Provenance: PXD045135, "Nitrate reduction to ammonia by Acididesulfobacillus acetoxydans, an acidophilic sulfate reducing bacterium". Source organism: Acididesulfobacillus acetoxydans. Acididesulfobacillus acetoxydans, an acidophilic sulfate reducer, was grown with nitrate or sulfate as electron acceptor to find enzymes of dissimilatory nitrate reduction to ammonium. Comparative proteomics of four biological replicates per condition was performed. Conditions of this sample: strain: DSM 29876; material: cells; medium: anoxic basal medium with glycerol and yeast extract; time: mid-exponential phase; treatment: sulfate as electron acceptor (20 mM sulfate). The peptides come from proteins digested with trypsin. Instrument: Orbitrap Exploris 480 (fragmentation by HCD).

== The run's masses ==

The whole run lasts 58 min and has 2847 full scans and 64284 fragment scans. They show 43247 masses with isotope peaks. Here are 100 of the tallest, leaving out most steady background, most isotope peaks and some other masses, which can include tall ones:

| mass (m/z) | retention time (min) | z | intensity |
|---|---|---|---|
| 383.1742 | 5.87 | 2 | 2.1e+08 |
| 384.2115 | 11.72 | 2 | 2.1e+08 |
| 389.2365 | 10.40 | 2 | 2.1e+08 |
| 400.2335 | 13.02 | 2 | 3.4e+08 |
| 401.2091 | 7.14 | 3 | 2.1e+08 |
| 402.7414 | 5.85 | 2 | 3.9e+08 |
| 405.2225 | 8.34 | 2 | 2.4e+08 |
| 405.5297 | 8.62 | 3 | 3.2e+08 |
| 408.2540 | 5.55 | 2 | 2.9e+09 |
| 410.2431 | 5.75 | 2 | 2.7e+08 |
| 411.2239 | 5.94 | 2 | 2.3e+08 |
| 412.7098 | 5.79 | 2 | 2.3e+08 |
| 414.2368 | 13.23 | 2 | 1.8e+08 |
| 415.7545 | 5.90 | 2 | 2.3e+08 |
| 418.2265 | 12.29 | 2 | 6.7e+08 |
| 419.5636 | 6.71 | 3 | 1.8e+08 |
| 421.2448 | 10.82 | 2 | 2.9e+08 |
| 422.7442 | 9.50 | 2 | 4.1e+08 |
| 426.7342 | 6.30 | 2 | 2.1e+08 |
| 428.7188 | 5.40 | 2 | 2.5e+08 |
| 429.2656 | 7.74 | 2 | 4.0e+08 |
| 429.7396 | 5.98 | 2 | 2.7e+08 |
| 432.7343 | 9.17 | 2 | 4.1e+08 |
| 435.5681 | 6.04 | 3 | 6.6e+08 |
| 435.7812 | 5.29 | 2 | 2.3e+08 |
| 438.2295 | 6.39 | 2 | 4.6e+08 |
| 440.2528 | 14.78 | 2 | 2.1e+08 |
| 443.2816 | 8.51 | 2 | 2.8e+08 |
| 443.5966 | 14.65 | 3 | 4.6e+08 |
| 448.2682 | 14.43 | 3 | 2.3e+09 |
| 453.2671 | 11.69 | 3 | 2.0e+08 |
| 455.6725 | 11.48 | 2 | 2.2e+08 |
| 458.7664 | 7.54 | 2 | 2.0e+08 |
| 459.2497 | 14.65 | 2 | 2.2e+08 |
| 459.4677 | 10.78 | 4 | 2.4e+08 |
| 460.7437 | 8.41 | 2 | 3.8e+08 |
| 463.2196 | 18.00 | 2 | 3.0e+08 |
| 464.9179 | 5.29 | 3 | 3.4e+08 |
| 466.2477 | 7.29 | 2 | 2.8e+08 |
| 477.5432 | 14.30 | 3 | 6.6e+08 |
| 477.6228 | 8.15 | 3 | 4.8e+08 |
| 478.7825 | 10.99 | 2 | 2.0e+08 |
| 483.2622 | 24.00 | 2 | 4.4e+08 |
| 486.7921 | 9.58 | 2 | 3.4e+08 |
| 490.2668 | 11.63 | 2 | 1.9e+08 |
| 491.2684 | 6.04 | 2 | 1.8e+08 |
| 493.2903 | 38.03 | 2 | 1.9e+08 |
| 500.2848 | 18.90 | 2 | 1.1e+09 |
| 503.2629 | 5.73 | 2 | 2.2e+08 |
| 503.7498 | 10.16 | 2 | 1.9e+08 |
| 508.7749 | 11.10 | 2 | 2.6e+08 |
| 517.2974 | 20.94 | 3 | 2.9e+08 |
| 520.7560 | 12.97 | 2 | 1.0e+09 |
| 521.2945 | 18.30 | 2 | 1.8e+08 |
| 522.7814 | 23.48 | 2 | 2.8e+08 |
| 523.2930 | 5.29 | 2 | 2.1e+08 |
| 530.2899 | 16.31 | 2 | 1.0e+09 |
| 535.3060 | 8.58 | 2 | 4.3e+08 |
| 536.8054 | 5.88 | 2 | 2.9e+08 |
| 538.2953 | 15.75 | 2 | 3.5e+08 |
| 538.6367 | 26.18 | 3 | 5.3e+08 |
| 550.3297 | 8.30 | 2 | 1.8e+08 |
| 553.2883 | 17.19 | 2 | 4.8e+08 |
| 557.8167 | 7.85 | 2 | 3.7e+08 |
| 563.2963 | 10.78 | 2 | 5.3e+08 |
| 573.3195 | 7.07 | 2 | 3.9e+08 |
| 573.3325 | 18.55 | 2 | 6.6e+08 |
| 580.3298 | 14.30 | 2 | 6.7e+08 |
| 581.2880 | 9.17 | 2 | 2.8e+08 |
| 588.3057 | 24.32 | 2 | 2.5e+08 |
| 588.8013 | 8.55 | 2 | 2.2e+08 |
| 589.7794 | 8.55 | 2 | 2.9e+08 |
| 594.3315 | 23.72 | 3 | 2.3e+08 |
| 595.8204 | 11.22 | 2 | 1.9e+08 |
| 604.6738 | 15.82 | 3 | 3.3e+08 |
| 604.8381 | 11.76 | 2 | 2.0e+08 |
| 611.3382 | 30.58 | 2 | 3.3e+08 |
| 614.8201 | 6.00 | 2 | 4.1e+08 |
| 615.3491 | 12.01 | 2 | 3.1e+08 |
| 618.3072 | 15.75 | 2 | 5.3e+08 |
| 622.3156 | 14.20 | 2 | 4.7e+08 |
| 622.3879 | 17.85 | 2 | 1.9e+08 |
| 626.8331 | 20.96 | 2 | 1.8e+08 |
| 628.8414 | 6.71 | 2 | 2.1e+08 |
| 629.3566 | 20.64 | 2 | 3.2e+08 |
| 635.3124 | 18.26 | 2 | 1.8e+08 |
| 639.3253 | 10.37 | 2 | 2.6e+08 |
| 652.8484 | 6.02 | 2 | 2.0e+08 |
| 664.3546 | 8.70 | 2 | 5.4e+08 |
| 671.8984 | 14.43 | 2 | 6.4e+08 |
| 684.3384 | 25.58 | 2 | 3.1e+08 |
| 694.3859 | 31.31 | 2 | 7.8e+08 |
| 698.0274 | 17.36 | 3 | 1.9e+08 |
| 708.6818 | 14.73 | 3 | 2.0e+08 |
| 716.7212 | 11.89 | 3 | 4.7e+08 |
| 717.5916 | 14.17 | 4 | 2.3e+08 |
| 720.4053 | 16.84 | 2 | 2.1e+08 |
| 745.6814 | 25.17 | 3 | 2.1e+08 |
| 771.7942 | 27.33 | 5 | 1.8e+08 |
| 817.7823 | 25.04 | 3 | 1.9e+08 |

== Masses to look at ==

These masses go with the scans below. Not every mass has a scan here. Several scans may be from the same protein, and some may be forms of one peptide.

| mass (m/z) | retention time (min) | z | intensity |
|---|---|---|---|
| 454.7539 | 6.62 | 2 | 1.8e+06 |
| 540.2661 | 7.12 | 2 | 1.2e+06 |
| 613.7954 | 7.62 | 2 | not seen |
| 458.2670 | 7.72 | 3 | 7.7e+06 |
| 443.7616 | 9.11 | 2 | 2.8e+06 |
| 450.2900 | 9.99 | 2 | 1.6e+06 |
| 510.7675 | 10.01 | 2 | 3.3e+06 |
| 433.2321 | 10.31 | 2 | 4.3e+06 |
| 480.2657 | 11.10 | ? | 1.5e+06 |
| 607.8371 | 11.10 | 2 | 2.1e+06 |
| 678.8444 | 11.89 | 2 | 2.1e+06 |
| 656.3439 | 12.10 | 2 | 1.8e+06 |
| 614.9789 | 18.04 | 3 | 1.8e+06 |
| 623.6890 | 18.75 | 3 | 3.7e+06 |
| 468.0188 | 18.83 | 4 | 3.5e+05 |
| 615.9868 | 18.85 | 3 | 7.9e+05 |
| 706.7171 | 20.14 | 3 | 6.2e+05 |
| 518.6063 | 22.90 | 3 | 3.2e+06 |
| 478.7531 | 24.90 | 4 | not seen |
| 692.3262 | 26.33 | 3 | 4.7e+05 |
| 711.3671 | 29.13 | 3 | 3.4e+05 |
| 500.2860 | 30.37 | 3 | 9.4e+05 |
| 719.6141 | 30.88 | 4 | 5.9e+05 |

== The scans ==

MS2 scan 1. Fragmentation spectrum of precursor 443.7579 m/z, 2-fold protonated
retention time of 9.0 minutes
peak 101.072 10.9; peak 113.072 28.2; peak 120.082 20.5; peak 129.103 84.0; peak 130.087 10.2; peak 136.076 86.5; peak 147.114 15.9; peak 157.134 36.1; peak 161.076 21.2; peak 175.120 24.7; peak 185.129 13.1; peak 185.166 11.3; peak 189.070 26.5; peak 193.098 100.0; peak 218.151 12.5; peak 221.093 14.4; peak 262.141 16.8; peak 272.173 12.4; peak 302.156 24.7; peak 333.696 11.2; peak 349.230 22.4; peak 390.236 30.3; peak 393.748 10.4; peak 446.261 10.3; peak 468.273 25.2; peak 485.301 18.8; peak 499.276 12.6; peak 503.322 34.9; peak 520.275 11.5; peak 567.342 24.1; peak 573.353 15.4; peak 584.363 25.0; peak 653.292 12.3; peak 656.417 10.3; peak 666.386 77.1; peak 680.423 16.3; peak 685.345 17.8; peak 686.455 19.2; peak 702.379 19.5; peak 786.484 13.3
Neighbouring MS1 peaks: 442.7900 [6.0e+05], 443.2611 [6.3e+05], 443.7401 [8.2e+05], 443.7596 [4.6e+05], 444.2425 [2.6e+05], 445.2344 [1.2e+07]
Leading candidate: ALQQIDAK
Certainty: 0.90
Protein: AAA-ATPase-like protein (DEACI_1852, A0A8S0W7W1)
Explained peaks:
129.10 → y1-H2O
157.13 → a2
702.38 → y6
147.11 → y1
185.13 → b2
218.15 → y2
101.07 → imm. Q
446.26 → y4
130.09 → y1-NH3

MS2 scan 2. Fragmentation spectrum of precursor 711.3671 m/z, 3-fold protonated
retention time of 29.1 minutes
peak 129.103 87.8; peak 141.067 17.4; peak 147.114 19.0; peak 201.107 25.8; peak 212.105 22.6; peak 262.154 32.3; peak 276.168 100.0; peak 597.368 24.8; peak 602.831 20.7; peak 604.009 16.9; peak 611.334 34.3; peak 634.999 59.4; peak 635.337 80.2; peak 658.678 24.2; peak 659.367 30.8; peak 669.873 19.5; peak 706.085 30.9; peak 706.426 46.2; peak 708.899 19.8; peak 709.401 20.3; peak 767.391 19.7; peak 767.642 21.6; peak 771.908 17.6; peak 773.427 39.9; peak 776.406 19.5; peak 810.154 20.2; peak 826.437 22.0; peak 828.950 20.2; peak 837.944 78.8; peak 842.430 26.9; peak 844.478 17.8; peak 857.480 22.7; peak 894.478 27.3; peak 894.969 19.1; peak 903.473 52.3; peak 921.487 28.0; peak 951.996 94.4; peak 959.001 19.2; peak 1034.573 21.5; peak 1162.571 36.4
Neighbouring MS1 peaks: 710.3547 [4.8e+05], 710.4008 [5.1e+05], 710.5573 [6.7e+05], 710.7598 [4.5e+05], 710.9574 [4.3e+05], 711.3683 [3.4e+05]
Leading candidate: ASAPMEEVLAGRGPIYVDTR
Certainty: 0.90
Protein: Fumarate reductase/succinate dehydrogenase flavoprotein domain protein (DEACI_3800, A0A8S0Y4W5)
Explained peaks:
276.17 → y2
952.00 → y17^2+
635.34 → y17^3+ isotope
837.94 → y15^2+
635.00 → y17^3+
903.47 → y16^2+
773.43 → y14^2+
659.37 → y12^2+
894.48 → y16-H2O^2+
658.68 → y18^3+
212.11 → b3-H2O
602.83 → y11^2+
709.40 → y13^2+ isotope
828.95 → y15-H2O^2+
708.90 → y13^2+
894.97 → y16-NH3^2+
141.07 → b2-H2O

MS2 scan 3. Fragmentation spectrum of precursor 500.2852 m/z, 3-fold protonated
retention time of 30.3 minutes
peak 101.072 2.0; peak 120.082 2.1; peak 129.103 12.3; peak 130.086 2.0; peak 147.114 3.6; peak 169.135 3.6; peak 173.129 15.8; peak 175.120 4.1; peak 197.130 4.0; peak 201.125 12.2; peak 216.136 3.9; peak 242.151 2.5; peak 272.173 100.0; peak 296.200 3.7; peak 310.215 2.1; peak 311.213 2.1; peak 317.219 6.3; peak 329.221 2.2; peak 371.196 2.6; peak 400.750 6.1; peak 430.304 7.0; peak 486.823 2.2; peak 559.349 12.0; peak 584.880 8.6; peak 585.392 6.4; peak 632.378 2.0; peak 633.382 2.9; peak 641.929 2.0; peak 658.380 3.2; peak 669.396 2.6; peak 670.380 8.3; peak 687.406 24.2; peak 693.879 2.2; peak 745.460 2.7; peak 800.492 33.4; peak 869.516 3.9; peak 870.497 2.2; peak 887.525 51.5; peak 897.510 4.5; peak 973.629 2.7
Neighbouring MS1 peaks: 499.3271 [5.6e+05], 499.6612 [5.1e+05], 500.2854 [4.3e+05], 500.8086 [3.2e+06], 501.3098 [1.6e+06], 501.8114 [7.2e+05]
Leading candidate: no confident match
Part of the spectrum fits: LSLQELGLK (2+, m/z 500.81): y1 147.11, b2 201.13, y3 317.22, y4 430.30, y5 559.35, y6 687.41, y7 800.49, y8 887.53

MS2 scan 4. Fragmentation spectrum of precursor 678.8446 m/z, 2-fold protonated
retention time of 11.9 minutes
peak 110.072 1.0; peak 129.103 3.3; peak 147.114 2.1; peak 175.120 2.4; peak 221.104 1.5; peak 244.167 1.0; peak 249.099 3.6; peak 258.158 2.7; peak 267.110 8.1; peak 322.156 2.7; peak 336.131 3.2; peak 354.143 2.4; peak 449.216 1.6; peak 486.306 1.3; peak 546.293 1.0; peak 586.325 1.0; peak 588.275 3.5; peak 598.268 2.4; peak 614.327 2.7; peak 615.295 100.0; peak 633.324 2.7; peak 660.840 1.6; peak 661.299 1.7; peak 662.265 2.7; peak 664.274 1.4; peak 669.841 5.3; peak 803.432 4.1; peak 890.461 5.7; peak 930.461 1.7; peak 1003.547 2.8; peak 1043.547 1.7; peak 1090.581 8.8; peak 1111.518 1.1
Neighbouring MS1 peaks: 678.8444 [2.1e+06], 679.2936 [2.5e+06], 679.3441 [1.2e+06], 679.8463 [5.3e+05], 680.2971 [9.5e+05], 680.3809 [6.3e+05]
Leading candidate: EHSLSGLSGGDAVK
Certainty: 0.99
Protein: L-serine dehydratase (DEACI_0848, A0A8S0VY86)
Explained peaks:
1090.58 → y12
267.11 → b2
890.46 → y10
669.84 → precursor-H2O^2+
803.43 → y9
249.10 → b2-H2O
129.10 → y1-H2O
336.13 → b3-H2O
1003.55 → y11
614.33 → y13^2+
633.32 → y7
354.14 → b3
147.11 → y1
449.22 → b4-H2O
1111.52 → b12
110.07 → imm. H
546.29 → y6

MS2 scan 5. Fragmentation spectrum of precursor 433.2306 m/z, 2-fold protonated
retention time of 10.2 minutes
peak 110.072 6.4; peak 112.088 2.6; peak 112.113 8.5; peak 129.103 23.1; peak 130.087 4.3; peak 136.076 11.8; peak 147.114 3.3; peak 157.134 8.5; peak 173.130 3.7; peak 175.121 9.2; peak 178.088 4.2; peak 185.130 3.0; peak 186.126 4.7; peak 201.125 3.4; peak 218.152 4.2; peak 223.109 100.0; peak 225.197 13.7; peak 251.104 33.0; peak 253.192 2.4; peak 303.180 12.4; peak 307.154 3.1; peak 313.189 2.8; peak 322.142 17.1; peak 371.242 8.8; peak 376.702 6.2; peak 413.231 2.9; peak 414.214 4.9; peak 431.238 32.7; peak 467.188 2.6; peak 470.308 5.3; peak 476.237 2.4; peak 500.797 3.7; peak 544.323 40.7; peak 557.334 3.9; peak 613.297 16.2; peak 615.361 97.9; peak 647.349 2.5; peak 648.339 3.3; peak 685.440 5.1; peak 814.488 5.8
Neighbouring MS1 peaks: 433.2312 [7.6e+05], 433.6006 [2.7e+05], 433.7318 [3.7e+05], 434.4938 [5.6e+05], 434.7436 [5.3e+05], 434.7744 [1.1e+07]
Leading candidate: SYAIQAGR
Certainty: 0.99
Protein: Ribonuclease Y (rny, A0A8S0WH74)
Explained peaks:
223.11 → a2
615.36 → y6
544.32 → y5
251.10 → b2
431.24 → y4
322.14 → b3
303.18 → y3
136.08 → imm. Y
175.12 → y1
157.13 → int. AI-CO
414.21 → y4-NH3
185.13 → int. AI
413.23 → y4-H2O
313.19 → int. AIQ
112.09 → imm. R-NH3
Probably mixed in: GKISVESKVPVR (3+, m/z 433.60): b2 186.13, y3 371.24, y4 470.31, y6 685.44, y7 814.49

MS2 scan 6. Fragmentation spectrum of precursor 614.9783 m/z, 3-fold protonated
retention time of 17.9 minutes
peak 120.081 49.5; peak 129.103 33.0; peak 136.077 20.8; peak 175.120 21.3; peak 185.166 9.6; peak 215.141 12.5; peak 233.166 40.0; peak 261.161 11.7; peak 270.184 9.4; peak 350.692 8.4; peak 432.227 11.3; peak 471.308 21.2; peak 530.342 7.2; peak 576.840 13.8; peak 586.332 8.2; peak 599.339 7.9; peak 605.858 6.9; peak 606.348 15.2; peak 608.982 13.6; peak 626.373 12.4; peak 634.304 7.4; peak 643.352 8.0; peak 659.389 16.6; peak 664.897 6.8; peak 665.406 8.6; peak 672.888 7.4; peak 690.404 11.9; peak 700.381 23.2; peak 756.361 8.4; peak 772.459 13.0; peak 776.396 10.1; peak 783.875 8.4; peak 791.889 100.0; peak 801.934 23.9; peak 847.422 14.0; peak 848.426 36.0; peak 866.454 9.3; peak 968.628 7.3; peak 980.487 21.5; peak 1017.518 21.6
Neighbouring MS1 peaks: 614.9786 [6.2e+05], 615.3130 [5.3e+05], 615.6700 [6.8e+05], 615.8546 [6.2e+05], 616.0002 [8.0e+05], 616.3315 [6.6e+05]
Leading candidate: FLAERYAEYGGDKAPR
Certainty: 0.99
Protein: Fumarate reductase/succinate dehydrogenase flavoprotein domain protein (DEACI_3800, A0A8S0Y4W5)
Explained peaks:
791.89 → y14^2+
120.08 → imm. F
233.17 → a2
848.43 → y15^2+
700.38 → y7
980.49 → b8
175.12 → y1
471.31 → y4
136.08 → imm. Y
608.98 → precursor-H2O^3+
261.16 → b2
432.23 → y8^2+
756.36 → y13^2+
350.69 → y7^2+
586.33 → y5
643.35 → y6
599.34 → b5-H2O

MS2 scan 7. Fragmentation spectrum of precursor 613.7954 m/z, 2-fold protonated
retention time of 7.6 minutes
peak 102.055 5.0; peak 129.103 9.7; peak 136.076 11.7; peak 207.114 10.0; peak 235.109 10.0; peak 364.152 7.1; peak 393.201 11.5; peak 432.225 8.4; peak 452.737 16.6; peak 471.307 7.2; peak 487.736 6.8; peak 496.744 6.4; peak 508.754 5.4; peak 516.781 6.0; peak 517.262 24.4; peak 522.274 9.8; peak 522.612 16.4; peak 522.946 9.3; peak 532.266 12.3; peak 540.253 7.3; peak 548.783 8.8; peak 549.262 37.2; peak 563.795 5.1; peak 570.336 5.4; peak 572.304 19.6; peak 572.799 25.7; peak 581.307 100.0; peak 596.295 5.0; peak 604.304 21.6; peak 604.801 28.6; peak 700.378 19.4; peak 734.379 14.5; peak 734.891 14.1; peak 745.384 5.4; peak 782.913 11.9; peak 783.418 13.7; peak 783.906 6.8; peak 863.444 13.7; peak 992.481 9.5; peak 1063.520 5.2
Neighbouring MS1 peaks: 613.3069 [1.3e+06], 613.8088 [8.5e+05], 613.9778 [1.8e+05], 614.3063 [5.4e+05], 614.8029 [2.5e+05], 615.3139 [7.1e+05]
Compared with scan 6, this peptide measures about 616.34 Da lighter. The peaks in common include that scan's y4, y7 and y8^2+. Shifted by that mass: scan 6's b8 to 364.15 (b3 here).
Leading candidate: YAEYGGDKAPR
Certainty: 0.99
Protein: Fumarate reductase/succinate dehydrogenase flavoprotein domain protein (DEACI_3800, A0A8S0Y4W5)
Explained peaks:
700.38 → y7
863.44 → y8
532.27 → y10^2+
136.08 → imm. Y
235.11 → b2
207.11 → a2
992.48 → y9
432.23 → y8^2+
471.31 → y4
364.15 → b3
487.74 → y9-H2O^2+
496.74 → y9^2+
1063.52 → y10
102.06 → imm. E

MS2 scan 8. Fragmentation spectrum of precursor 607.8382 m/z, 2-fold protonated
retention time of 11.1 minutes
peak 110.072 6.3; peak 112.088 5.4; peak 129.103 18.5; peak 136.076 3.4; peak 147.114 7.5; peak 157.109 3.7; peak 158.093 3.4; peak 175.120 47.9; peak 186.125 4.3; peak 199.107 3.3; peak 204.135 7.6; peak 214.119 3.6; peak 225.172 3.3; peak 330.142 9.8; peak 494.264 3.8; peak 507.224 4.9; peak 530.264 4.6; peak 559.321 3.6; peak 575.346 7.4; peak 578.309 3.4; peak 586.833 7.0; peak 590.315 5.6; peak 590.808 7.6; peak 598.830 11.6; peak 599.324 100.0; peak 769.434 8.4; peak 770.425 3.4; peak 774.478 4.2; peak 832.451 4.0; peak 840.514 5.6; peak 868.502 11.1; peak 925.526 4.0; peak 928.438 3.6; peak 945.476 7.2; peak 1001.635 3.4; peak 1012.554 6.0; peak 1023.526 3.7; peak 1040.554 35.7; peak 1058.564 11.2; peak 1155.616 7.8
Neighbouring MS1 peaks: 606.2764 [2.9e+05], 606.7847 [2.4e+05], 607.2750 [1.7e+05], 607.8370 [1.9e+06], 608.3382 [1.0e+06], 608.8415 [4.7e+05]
Leading candidate: RLNGQSLVGDR
Certainty: 0.99
Protein: L-serine dehydratase (DEACI_0848, A0A8S0VY86)
Explained peaks:
599.32 → precursor-NH3^2+
175.12 → y1
1040.55 → b10
598.83 → precursor-H2O^2+
1058.56 → y10
868.50 → b8
330.14 → y3-NH3
769.43 → b7
945.48 → y9
1012.55 → a10
112.09 → imm. R-NH3
925.53 → b9
1023.53 → b10-NH3
157.11 → y1-H2O
559.32 → y5
158.09 → y1-NH3

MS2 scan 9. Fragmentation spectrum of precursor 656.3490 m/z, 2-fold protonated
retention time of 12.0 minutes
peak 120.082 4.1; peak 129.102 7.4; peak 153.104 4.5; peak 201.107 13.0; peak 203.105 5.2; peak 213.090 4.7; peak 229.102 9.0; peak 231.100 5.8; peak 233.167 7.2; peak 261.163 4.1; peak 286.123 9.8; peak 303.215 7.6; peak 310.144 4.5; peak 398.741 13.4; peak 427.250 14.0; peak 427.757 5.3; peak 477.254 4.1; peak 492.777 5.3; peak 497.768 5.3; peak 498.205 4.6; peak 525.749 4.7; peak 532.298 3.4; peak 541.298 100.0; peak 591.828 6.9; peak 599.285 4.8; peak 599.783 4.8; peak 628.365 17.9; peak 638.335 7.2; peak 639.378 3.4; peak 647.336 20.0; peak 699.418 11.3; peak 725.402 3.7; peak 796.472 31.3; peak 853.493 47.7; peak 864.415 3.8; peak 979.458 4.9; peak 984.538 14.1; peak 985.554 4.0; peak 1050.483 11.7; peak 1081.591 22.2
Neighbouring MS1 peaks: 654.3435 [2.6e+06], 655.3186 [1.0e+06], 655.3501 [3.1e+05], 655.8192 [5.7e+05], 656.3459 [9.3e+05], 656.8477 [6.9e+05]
Leading candidate: ETPMGPPLADRK
Certainty: 0.90
Protein: Methylene-fatty-acyl-phospholipid synthase/demethylmenaquinone methyltransferase (DEACI_2567, A0A8S0XC23)
Explained peaks:
541.30 → y10^2+
853.49 → y8
796.47 → y7
1081.59 → y10
647.34 → precursor-H2O^2+
984.54 → y9
427.25 → y8^2+
398.74 → y7^2+
201.11 → int. PM-CO
699.42 → y6
286.12 → int. PMG
229.10 → int. PM
303.22 → y2
129.10 → y1-H2O
591.83 → y11^2+
231.10 → b2
492.78 → y9^2+
203.11 → a2
213.09 → b2-H2O
498.21 → b5-H2O
310.14 → b3-H2O
532.30 → y10-H2O^2+

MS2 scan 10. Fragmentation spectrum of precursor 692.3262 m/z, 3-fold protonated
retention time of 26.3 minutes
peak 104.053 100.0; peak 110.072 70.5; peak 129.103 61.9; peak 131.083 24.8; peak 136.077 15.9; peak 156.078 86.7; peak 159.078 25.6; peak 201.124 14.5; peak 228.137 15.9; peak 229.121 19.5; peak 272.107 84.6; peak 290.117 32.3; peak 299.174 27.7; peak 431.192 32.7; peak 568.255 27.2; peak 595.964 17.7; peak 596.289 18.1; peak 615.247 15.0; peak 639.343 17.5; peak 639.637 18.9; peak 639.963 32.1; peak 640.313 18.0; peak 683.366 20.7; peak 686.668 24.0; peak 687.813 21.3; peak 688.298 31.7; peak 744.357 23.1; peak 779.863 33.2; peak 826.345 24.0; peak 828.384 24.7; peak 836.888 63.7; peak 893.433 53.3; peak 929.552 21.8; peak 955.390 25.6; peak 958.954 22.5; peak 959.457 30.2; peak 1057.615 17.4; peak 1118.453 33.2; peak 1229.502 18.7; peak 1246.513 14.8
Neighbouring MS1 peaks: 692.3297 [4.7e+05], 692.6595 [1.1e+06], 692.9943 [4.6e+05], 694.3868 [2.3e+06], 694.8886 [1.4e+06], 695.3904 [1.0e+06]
Leading candidate: GTMLNALKQYEEEHSSTH
Certainty: 0.99
Protein: Bacterial regulatory proteins, tetR family (DEACI_2924, A0A8S0XYY8)
Explained peaks:
104.05 → imm. M
156.08 → y1
272.11 → b3-H2O
110.07 → imm. H
836.89 → y14^2+
893.43 → y15^2+
779.86 → y13^2+
1118.45 → y9
431.19 → y4
290.12 → b3
959.46 → y16^2+ isotope
299.17 → int. LNA
568.26 → y5
159.08 → b2
955.39 → y8
131.08 → a2
828.38 → y14-NH3^2+
826.35 → y7
744.36 → y12^2+
958.95 → y16^2+
687.81 → y11^2+
683.37 → b7-H2O
639.64 → y16^3+
1229.50 → y10-NH3
136.08 → imm. Y
228.14 → int. LN
615.25 → y10-NH3^2+
1246.51 → y10

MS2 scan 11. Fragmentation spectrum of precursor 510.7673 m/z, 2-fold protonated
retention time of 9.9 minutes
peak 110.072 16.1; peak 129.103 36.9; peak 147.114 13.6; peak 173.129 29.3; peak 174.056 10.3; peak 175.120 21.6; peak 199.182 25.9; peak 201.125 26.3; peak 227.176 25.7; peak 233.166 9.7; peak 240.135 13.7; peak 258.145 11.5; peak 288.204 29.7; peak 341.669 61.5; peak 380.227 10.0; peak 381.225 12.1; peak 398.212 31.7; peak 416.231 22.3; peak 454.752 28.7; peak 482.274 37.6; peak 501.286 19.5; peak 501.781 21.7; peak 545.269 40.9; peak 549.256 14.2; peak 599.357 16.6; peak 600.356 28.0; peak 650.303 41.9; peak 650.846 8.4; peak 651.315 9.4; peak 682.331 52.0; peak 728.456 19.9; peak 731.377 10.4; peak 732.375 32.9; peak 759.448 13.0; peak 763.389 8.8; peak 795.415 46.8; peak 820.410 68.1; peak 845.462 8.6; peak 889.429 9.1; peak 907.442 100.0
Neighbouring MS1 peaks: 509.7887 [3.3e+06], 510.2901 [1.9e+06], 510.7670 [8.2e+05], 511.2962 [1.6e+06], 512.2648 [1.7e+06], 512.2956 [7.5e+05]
Leading candidate: ISGLTSDEAK
Certainty: 0.99
Protein: Ribonuclease Y (rny, A0A8S0WH74)
Explained peaks:
907.44 → y9
820.41 → y8
650.30 → y6
129.10 → y1-H2O
173.13 → a2
201.13 → b2
549.26 → y5
240.14 → b3-H2O
147.11 → y1
258.15 → b3
889.43 → y9-H2O
763.39 → y7

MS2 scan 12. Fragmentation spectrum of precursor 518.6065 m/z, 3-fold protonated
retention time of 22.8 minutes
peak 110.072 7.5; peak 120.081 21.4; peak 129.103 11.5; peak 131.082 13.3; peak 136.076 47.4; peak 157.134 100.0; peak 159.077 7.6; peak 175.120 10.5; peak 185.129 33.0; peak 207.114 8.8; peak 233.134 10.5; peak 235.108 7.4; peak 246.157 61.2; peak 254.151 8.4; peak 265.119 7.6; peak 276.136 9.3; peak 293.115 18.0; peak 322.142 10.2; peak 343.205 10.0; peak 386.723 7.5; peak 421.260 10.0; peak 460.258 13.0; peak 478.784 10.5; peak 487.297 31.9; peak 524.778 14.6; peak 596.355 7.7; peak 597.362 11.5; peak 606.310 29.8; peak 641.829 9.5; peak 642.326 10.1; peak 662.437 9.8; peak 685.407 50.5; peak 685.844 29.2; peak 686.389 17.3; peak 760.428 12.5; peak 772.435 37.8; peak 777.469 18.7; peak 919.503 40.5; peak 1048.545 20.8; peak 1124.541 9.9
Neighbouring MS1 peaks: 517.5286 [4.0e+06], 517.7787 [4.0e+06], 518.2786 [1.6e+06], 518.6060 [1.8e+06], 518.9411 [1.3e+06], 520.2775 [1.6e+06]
Leading candidate: ALSAYEFSPVKDAR
Certainty: 0.99
Protein: Collagenase-like protease (DEACI_1502, A0A8S0W870)
Explained peaks:
157.13 → a2
246.16 → y2
685.41 → y6
136.08 → imm. Y
919.50 → y8
772.44 → y7
185.13 → b2
606.31 → y10^2+
120.08 → imm. F
1048.55 → y9
293.12 → int. YE
524.78 → y9^2+
131.08 → int. SA-CO
460.26 → y8^2+
175.12 → y1
322.14 → int. SAY
642.33 → y11^2+ isotope
343.21 → y6^2+
641.83 → y11^2+
207.11 → int. AY-CO
254.15 → b3-H2O
265.12 → int. YE-CO
159.08 → int. SA
386.72 → y7^2+
235.11 → int. AY

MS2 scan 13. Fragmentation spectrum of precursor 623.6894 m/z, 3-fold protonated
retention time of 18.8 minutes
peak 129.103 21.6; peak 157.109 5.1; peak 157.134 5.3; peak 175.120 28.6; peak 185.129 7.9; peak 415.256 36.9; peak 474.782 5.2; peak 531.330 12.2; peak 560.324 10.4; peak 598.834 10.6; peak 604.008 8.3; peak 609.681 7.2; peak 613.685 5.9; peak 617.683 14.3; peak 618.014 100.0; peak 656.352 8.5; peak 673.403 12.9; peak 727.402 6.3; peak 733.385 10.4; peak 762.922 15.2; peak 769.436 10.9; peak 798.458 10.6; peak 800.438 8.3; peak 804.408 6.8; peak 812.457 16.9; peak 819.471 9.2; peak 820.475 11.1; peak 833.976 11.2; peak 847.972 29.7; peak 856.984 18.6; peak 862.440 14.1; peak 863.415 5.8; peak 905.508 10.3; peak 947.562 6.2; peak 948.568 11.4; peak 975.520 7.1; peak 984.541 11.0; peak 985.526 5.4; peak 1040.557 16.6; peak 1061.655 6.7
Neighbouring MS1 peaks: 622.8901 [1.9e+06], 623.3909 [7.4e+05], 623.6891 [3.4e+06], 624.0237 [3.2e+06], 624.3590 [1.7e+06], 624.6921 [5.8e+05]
Against scan 8, the neutral mass is about 654.38 Da heavier. Shared peaks include that scan's b7, b10 and y1.
Leading candidate: RLNGQSLVGDRLSGAVAR
Certainty: 0.99
Protein: L-serine dehydratase (DEACI_0848, A0A8S0VY86)
Explained peaks:
618.01 → precursor-NH3^3+
415.26 → y8^2+
847.97 → b17^2+
175.12 → y1
856.98 → y17^2+
812.46 → b16^2+
1040.56 → b10
762.92 → b15^2+
617.68 → precursor-H2O^3+
673.40 → y7
769.44 → b7
598.83 → b11^2+
560.32 → y6
656.35 → b6
800.44 → y16^2+
727.40 → b14^2+
157.11 → y1-H2O

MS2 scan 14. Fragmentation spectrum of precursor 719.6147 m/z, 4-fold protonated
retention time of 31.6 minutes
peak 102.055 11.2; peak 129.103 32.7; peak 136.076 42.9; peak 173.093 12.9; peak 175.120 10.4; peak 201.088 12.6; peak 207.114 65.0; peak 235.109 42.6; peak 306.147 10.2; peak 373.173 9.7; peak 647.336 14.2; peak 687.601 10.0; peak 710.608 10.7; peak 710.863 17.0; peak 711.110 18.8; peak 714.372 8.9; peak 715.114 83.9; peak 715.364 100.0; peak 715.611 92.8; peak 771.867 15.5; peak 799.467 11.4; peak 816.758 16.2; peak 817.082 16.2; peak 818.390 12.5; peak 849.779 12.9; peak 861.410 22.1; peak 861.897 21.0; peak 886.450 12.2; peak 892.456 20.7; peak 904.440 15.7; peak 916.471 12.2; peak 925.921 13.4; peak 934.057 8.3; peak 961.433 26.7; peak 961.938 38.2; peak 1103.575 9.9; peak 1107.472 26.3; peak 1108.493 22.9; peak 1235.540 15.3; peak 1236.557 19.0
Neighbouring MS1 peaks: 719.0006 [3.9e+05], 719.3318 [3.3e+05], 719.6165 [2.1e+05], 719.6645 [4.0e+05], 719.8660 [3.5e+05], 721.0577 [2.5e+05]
Leading candidate: EAEVDHQREELSHLVAKEQTELER
Certainty: 0.60
Protein: Ribonuclease Y (rny, A0A8S0WH74), if the peptide is right
Explained peaks:
715.36 → precursor-NH3^4+
715.61 → precursor-NH3^4+ isotope
715.11 → precursor-H2O^4+
892.46 → y22^3+
904.44 → y7
647.34 → y5
173.09 → a2
201.09 → b2
102.06 → a1
175.12 → y1
1103.58 → y9

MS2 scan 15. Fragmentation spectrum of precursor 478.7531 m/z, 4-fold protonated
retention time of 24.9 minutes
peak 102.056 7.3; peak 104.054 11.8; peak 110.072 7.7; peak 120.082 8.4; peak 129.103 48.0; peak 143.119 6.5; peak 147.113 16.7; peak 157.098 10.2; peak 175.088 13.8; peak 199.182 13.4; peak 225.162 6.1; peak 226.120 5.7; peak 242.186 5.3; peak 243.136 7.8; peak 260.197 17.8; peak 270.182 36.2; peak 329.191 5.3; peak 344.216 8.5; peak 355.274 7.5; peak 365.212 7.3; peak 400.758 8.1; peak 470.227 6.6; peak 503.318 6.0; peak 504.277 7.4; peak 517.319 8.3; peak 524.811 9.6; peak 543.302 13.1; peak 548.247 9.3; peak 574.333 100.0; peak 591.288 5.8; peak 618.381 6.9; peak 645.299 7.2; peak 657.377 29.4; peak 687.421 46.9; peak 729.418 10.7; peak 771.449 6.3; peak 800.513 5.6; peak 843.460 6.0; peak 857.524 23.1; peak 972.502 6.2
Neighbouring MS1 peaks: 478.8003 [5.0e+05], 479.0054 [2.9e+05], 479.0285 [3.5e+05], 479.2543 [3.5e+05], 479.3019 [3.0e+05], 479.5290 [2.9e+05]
Leading candidate: no confident match

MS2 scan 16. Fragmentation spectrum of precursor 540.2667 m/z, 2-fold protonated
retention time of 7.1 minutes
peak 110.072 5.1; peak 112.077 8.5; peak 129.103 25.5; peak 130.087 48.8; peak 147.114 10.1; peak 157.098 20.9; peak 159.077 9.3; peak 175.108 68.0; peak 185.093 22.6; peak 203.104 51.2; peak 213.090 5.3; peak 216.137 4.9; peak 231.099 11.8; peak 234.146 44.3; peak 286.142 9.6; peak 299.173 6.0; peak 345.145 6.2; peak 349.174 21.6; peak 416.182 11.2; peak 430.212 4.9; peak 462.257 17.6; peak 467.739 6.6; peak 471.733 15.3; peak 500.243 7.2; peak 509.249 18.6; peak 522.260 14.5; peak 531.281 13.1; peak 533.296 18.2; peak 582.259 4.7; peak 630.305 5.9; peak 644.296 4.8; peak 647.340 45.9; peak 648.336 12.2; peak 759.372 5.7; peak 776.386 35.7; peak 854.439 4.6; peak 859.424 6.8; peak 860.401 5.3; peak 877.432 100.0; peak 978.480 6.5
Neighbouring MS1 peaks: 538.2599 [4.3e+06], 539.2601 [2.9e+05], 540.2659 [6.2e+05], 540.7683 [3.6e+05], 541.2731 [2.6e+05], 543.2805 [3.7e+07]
Leading candidate: TTTENALDSK
Certainty: 0.99
Protein: DUF218 domain containing protein (DEACI_0040, A0A8S0XD39)
Explained peaks:
877.43 → y8
175.11 → a2
203.10 → b2
130.09 → y1-NH3
647.34 → y6
234.15 → y2
776.39 → y7
129.10 → y1-H2O
185.09 → b2-H2O
349.17 → y3
533.30 → y5
462.26 → y4
231.10 → int. TE
416.18 → int. TENA
147.11 → y1
286.14 → b3-H2O
859.42 → y8-H2O
978.48 → y9
345.15 → int. TEN
299.17 → int. NAL
213.09 → int. TE-H2O
860.40 → y8-NH3
216.14 → y2-H2O
430.21 → y8-H2O^2+

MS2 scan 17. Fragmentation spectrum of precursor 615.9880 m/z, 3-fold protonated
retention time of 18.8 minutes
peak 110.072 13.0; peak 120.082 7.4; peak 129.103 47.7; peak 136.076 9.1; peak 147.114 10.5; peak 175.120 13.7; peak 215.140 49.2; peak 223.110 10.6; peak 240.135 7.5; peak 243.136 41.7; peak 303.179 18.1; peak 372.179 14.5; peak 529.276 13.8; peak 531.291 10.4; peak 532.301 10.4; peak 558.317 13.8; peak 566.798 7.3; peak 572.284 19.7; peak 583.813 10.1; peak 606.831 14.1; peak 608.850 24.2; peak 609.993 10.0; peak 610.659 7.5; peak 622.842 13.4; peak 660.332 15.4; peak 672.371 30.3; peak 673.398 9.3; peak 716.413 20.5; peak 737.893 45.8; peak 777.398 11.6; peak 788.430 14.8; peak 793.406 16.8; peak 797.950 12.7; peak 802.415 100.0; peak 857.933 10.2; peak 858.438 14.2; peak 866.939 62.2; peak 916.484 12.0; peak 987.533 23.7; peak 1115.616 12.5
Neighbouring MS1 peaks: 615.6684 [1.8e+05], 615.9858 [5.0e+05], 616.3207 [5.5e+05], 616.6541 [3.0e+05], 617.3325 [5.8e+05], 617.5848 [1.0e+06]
Leading candidate: IEEMVEKAQKEVEQR
Certainty: 0.99
Protein: Ribonuclease Y (rny, A0A8S0WH74)
Explained peaks:
802.42 → y13^2+
866.94 → y14^2+
215.14 → a2
737.89 → y12^2+
243.14 → b2
672.37 → y11^2+
987.53 → y8
303.18 → y2
793.41 → y13-H2O^2+
660.33 → y5
788.43 → y6
372.18 → b3
858.44 → y14-H2O^2+ isotope
558.32 → y9^2+
175.12 → y1
622.84 → y10^2+
1115.62 → y9
916.48 → y7
531.29 → y4
857.93 → y14-H2O^2+

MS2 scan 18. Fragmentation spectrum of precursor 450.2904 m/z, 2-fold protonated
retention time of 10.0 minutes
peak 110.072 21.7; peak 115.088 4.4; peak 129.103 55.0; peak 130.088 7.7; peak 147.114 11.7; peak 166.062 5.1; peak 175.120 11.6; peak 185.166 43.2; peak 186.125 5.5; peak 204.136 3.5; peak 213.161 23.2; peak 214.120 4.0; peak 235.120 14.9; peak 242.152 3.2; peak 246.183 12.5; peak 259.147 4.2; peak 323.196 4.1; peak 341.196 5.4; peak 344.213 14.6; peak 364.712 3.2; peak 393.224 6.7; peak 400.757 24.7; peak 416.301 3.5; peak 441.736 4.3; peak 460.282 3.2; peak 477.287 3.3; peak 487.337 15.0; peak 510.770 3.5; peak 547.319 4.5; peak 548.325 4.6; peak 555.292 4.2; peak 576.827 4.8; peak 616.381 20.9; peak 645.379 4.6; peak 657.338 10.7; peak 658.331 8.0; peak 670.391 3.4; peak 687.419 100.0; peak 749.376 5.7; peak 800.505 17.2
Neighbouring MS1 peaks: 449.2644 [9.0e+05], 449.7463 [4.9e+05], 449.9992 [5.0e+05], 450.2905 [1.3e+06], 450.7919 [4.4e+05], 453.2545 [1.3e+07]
Leading candidate: VLAEALKR
Certainty: 0.99
Protein: Bacterial regulatory proteins, tetR family (DEACI_2924, A0A8S0XYY8)
Explained peaks:
687.42 → y6
185.17 → a2
400.76 → y7^2+
213.16 → b2
616.38 → y5
800.51 → y7
487.34 → y4
344.21 → y6^2+
175.12 → y1
416.30 → y3
670.39 → y6-NH3

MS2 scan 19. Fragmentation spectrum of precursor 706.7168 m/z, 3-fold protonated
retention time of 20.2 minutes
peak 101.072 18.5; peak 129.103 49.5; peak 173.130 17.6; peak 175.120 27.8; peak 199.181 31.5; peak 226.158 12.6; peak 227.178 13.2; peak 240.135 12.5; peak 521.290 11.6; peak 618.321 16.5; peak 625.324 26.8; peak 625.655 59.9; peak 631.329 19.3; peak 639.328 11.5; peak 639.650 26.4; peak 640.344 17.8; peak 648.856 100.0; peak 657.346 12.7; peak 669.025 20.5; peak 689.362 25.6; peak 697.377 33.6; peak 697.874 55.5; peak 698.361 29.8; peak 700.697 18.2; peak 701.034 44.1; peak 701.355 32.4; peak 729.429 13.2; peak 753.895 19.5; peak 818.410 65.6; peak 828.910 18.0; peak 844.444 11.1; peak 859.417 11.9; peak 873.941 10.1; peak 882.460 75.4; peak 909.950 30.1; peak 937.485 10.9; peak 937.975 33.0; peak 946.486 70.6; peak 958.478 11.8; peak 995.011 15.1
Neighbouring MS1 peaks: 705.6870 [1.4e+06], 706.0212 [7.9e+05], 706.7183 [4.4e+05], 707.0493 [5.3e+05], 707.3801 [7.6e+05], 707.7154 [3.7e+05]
Leading candidate: LLQKEETLDRKMESLER
Certainty: 0.90
Protein: Ribonuclease Y (rny, A0A8S0WH74)
Explained peaks:
882.46 → y14^2+
946.49 → y15^2+
818.41 → y13^2+
701.03 → precursor-NH3^3+
937.98 → y15-NH3^2+
199.18 → a2
175.12 → y1
689.36 → y11^2+
669.03 → y16^3+
753.90 → y12^2+
631.33 → y15^3+
101.07 → imm. Q
227.18 → b2
937.49 → y15-H2O^2+
873.94 → y14-NH3^2+

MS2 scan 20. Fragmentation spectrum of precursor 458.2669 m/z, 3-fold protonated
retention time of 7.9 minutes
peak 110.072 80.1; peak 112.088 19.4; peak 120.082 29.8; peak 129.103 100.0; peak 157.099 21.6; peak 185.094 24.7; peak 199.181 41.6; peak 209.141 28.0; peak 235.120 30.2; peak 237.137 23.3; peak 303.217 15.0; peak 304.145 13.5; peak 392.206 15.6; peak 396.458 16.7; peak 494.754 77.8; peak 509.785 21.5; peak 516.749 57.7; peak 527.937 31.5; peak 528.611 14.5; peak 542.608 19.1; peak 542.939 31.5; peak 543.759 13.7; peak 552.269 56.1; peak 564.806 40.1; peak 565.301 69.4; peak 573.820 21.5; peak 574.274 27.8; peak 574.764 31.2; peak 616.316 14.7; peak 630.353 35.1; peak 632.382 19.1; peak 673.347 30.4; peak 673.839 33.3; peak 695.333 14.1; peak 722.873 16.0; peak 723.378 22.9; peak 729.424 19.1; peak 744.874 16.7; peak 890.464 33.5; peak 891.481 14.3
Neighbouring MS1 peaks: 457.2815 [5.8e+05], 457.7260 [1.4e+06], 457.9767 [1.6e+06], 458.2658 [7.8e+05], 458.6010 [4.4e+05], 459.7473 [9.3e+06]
Leading candidate: LLQKEETLDRK
Certainty: 0.99
Protein: Ribonuclease Y (rny, A0A8S0WH74)
Explained peaks:
129.10 → y1-H2O
565.30 → y9-NH3^2+
199.18 → a2
564.81 → y9-H2O^2+
630.35 → y10^2+
890.46 → y7
509.79 → y8^2+
573.82 → y9^2+
112.09 → imm. R-NH3
632.38 → y5
303.22 → y2

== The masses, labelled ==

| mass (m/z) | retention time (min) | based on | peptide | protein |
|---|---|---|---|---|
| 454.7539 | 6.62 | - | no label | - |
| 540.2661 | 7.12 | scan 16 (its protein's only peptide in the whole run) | TTTENALDSK | DUF218 domain containing protein (A0A8S0XD39) (rests on one peptide) |
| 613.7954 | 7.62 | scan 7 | YAEYGGDKAPR | Fumarate reductase/succinate dehydrogenase flavoprotein domain protein (A0A8S0Y4W5) |
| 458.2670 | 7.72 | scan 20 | LLQKEETLDRK | rny |
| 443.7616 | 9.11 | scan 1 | ALQQIDAK | AAA-ATPase-like protein (A0A8S0W7W1) |
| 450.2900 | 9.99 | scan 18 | VLAEALKR | Bacterial regulatory proteins, tetR family (A0A8S0XYY8) |
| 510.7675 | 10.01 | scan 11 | ISGLTSDEAK | rny |
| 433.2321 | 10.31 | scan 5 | SYAIQAGR | rny |
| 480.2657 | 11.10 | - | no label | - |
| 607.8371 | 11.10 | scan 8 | RLNGQSLVGDR | L-serine dehydratase (A0A8S0VY86) |
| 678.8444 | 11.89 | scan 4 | EHSLSGLSGGDAVK | L-serine dehydratase (A0A8S0VY86) |
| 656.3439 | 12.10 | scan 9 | ETPMGPPLADRK | Methylene-fatty-acyl-phospholipid synthase/demethylmenaquinone methyltransferase (A0A8S0XC23) |
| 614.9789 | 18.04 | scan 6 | FLAERYAEYGGDKAPR | Fumarate reductase/succinate dehydrogenase flavoprotein domain protein (A0A8S0Y4W5) |
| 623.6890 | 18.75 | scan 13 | RLNGQSLVGDRLSGAVAR | L-serine dehydratase (A0A8S0VY86) |
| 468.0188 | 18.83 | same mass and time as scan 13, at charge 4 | RLNGQSLVGDRLSGAVAR | L-serine dehydratase (A0A8S0VY86) |
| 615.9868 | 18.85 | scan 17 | IEEMVEKAQKEVEQR | rny |
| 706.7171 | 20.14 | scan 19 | LLQKEETLDRKMESLER | rny |
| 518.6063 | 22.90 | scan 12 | ALSAYEFSPVKDAR | Collagenase-like protease (A0A8S0W870) |
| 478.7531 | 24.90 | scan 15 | no label | - |
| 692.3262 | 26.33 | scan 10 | GTMLNALKQYEEEHSSTH | Bacterial regulatory proteins, tetR family (A0A8S0XYY8) |
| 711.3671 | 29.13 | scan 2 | ASAPMEEVLAGRGPIYVDTR | Fumarate reductase/succinate dehydrogenase flavoprotein domain protein (A0A8S0Y4W5) |
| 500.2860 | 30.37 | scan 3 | no label | - |
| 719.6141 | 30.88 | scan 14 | EAEVDHQREELSHLVAKEQTELER (uncertain) | rny, if the peptide is right |

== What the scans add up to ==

- Scans 2, 6 and 7: 3 peptides of Fumarate reductase/succinate dehydrogenase flavoprotein domain protein (DEACI_3800, A0A8S0Y4W5). These scans cover residues 277-292 and 296-315 of its 583 residues.
- Scans 4, 8 and 13: 3 peptides of L-serine dehydratase (DEACI_0848, A0A8S0VY86). These scans cover residues 60-73 and 78-95 of its 287 residues.
- Scans 5, 11, 17, 19 and 20: 5 peptides of Ribonuclease Y (rny, A0A8S0WH74). These scans cover residues 94-110, 143-152, 280-294 and 457-464 of its 516 residues. Scan 14 may belong here too.
- Scans 10 and 18: 2 peptides of Bacterial regulatory proteins, tetR family (DEACI_2924, A0A8S0XYY8). These scans cover residues 13-20 and 178-195 of its 195 residues.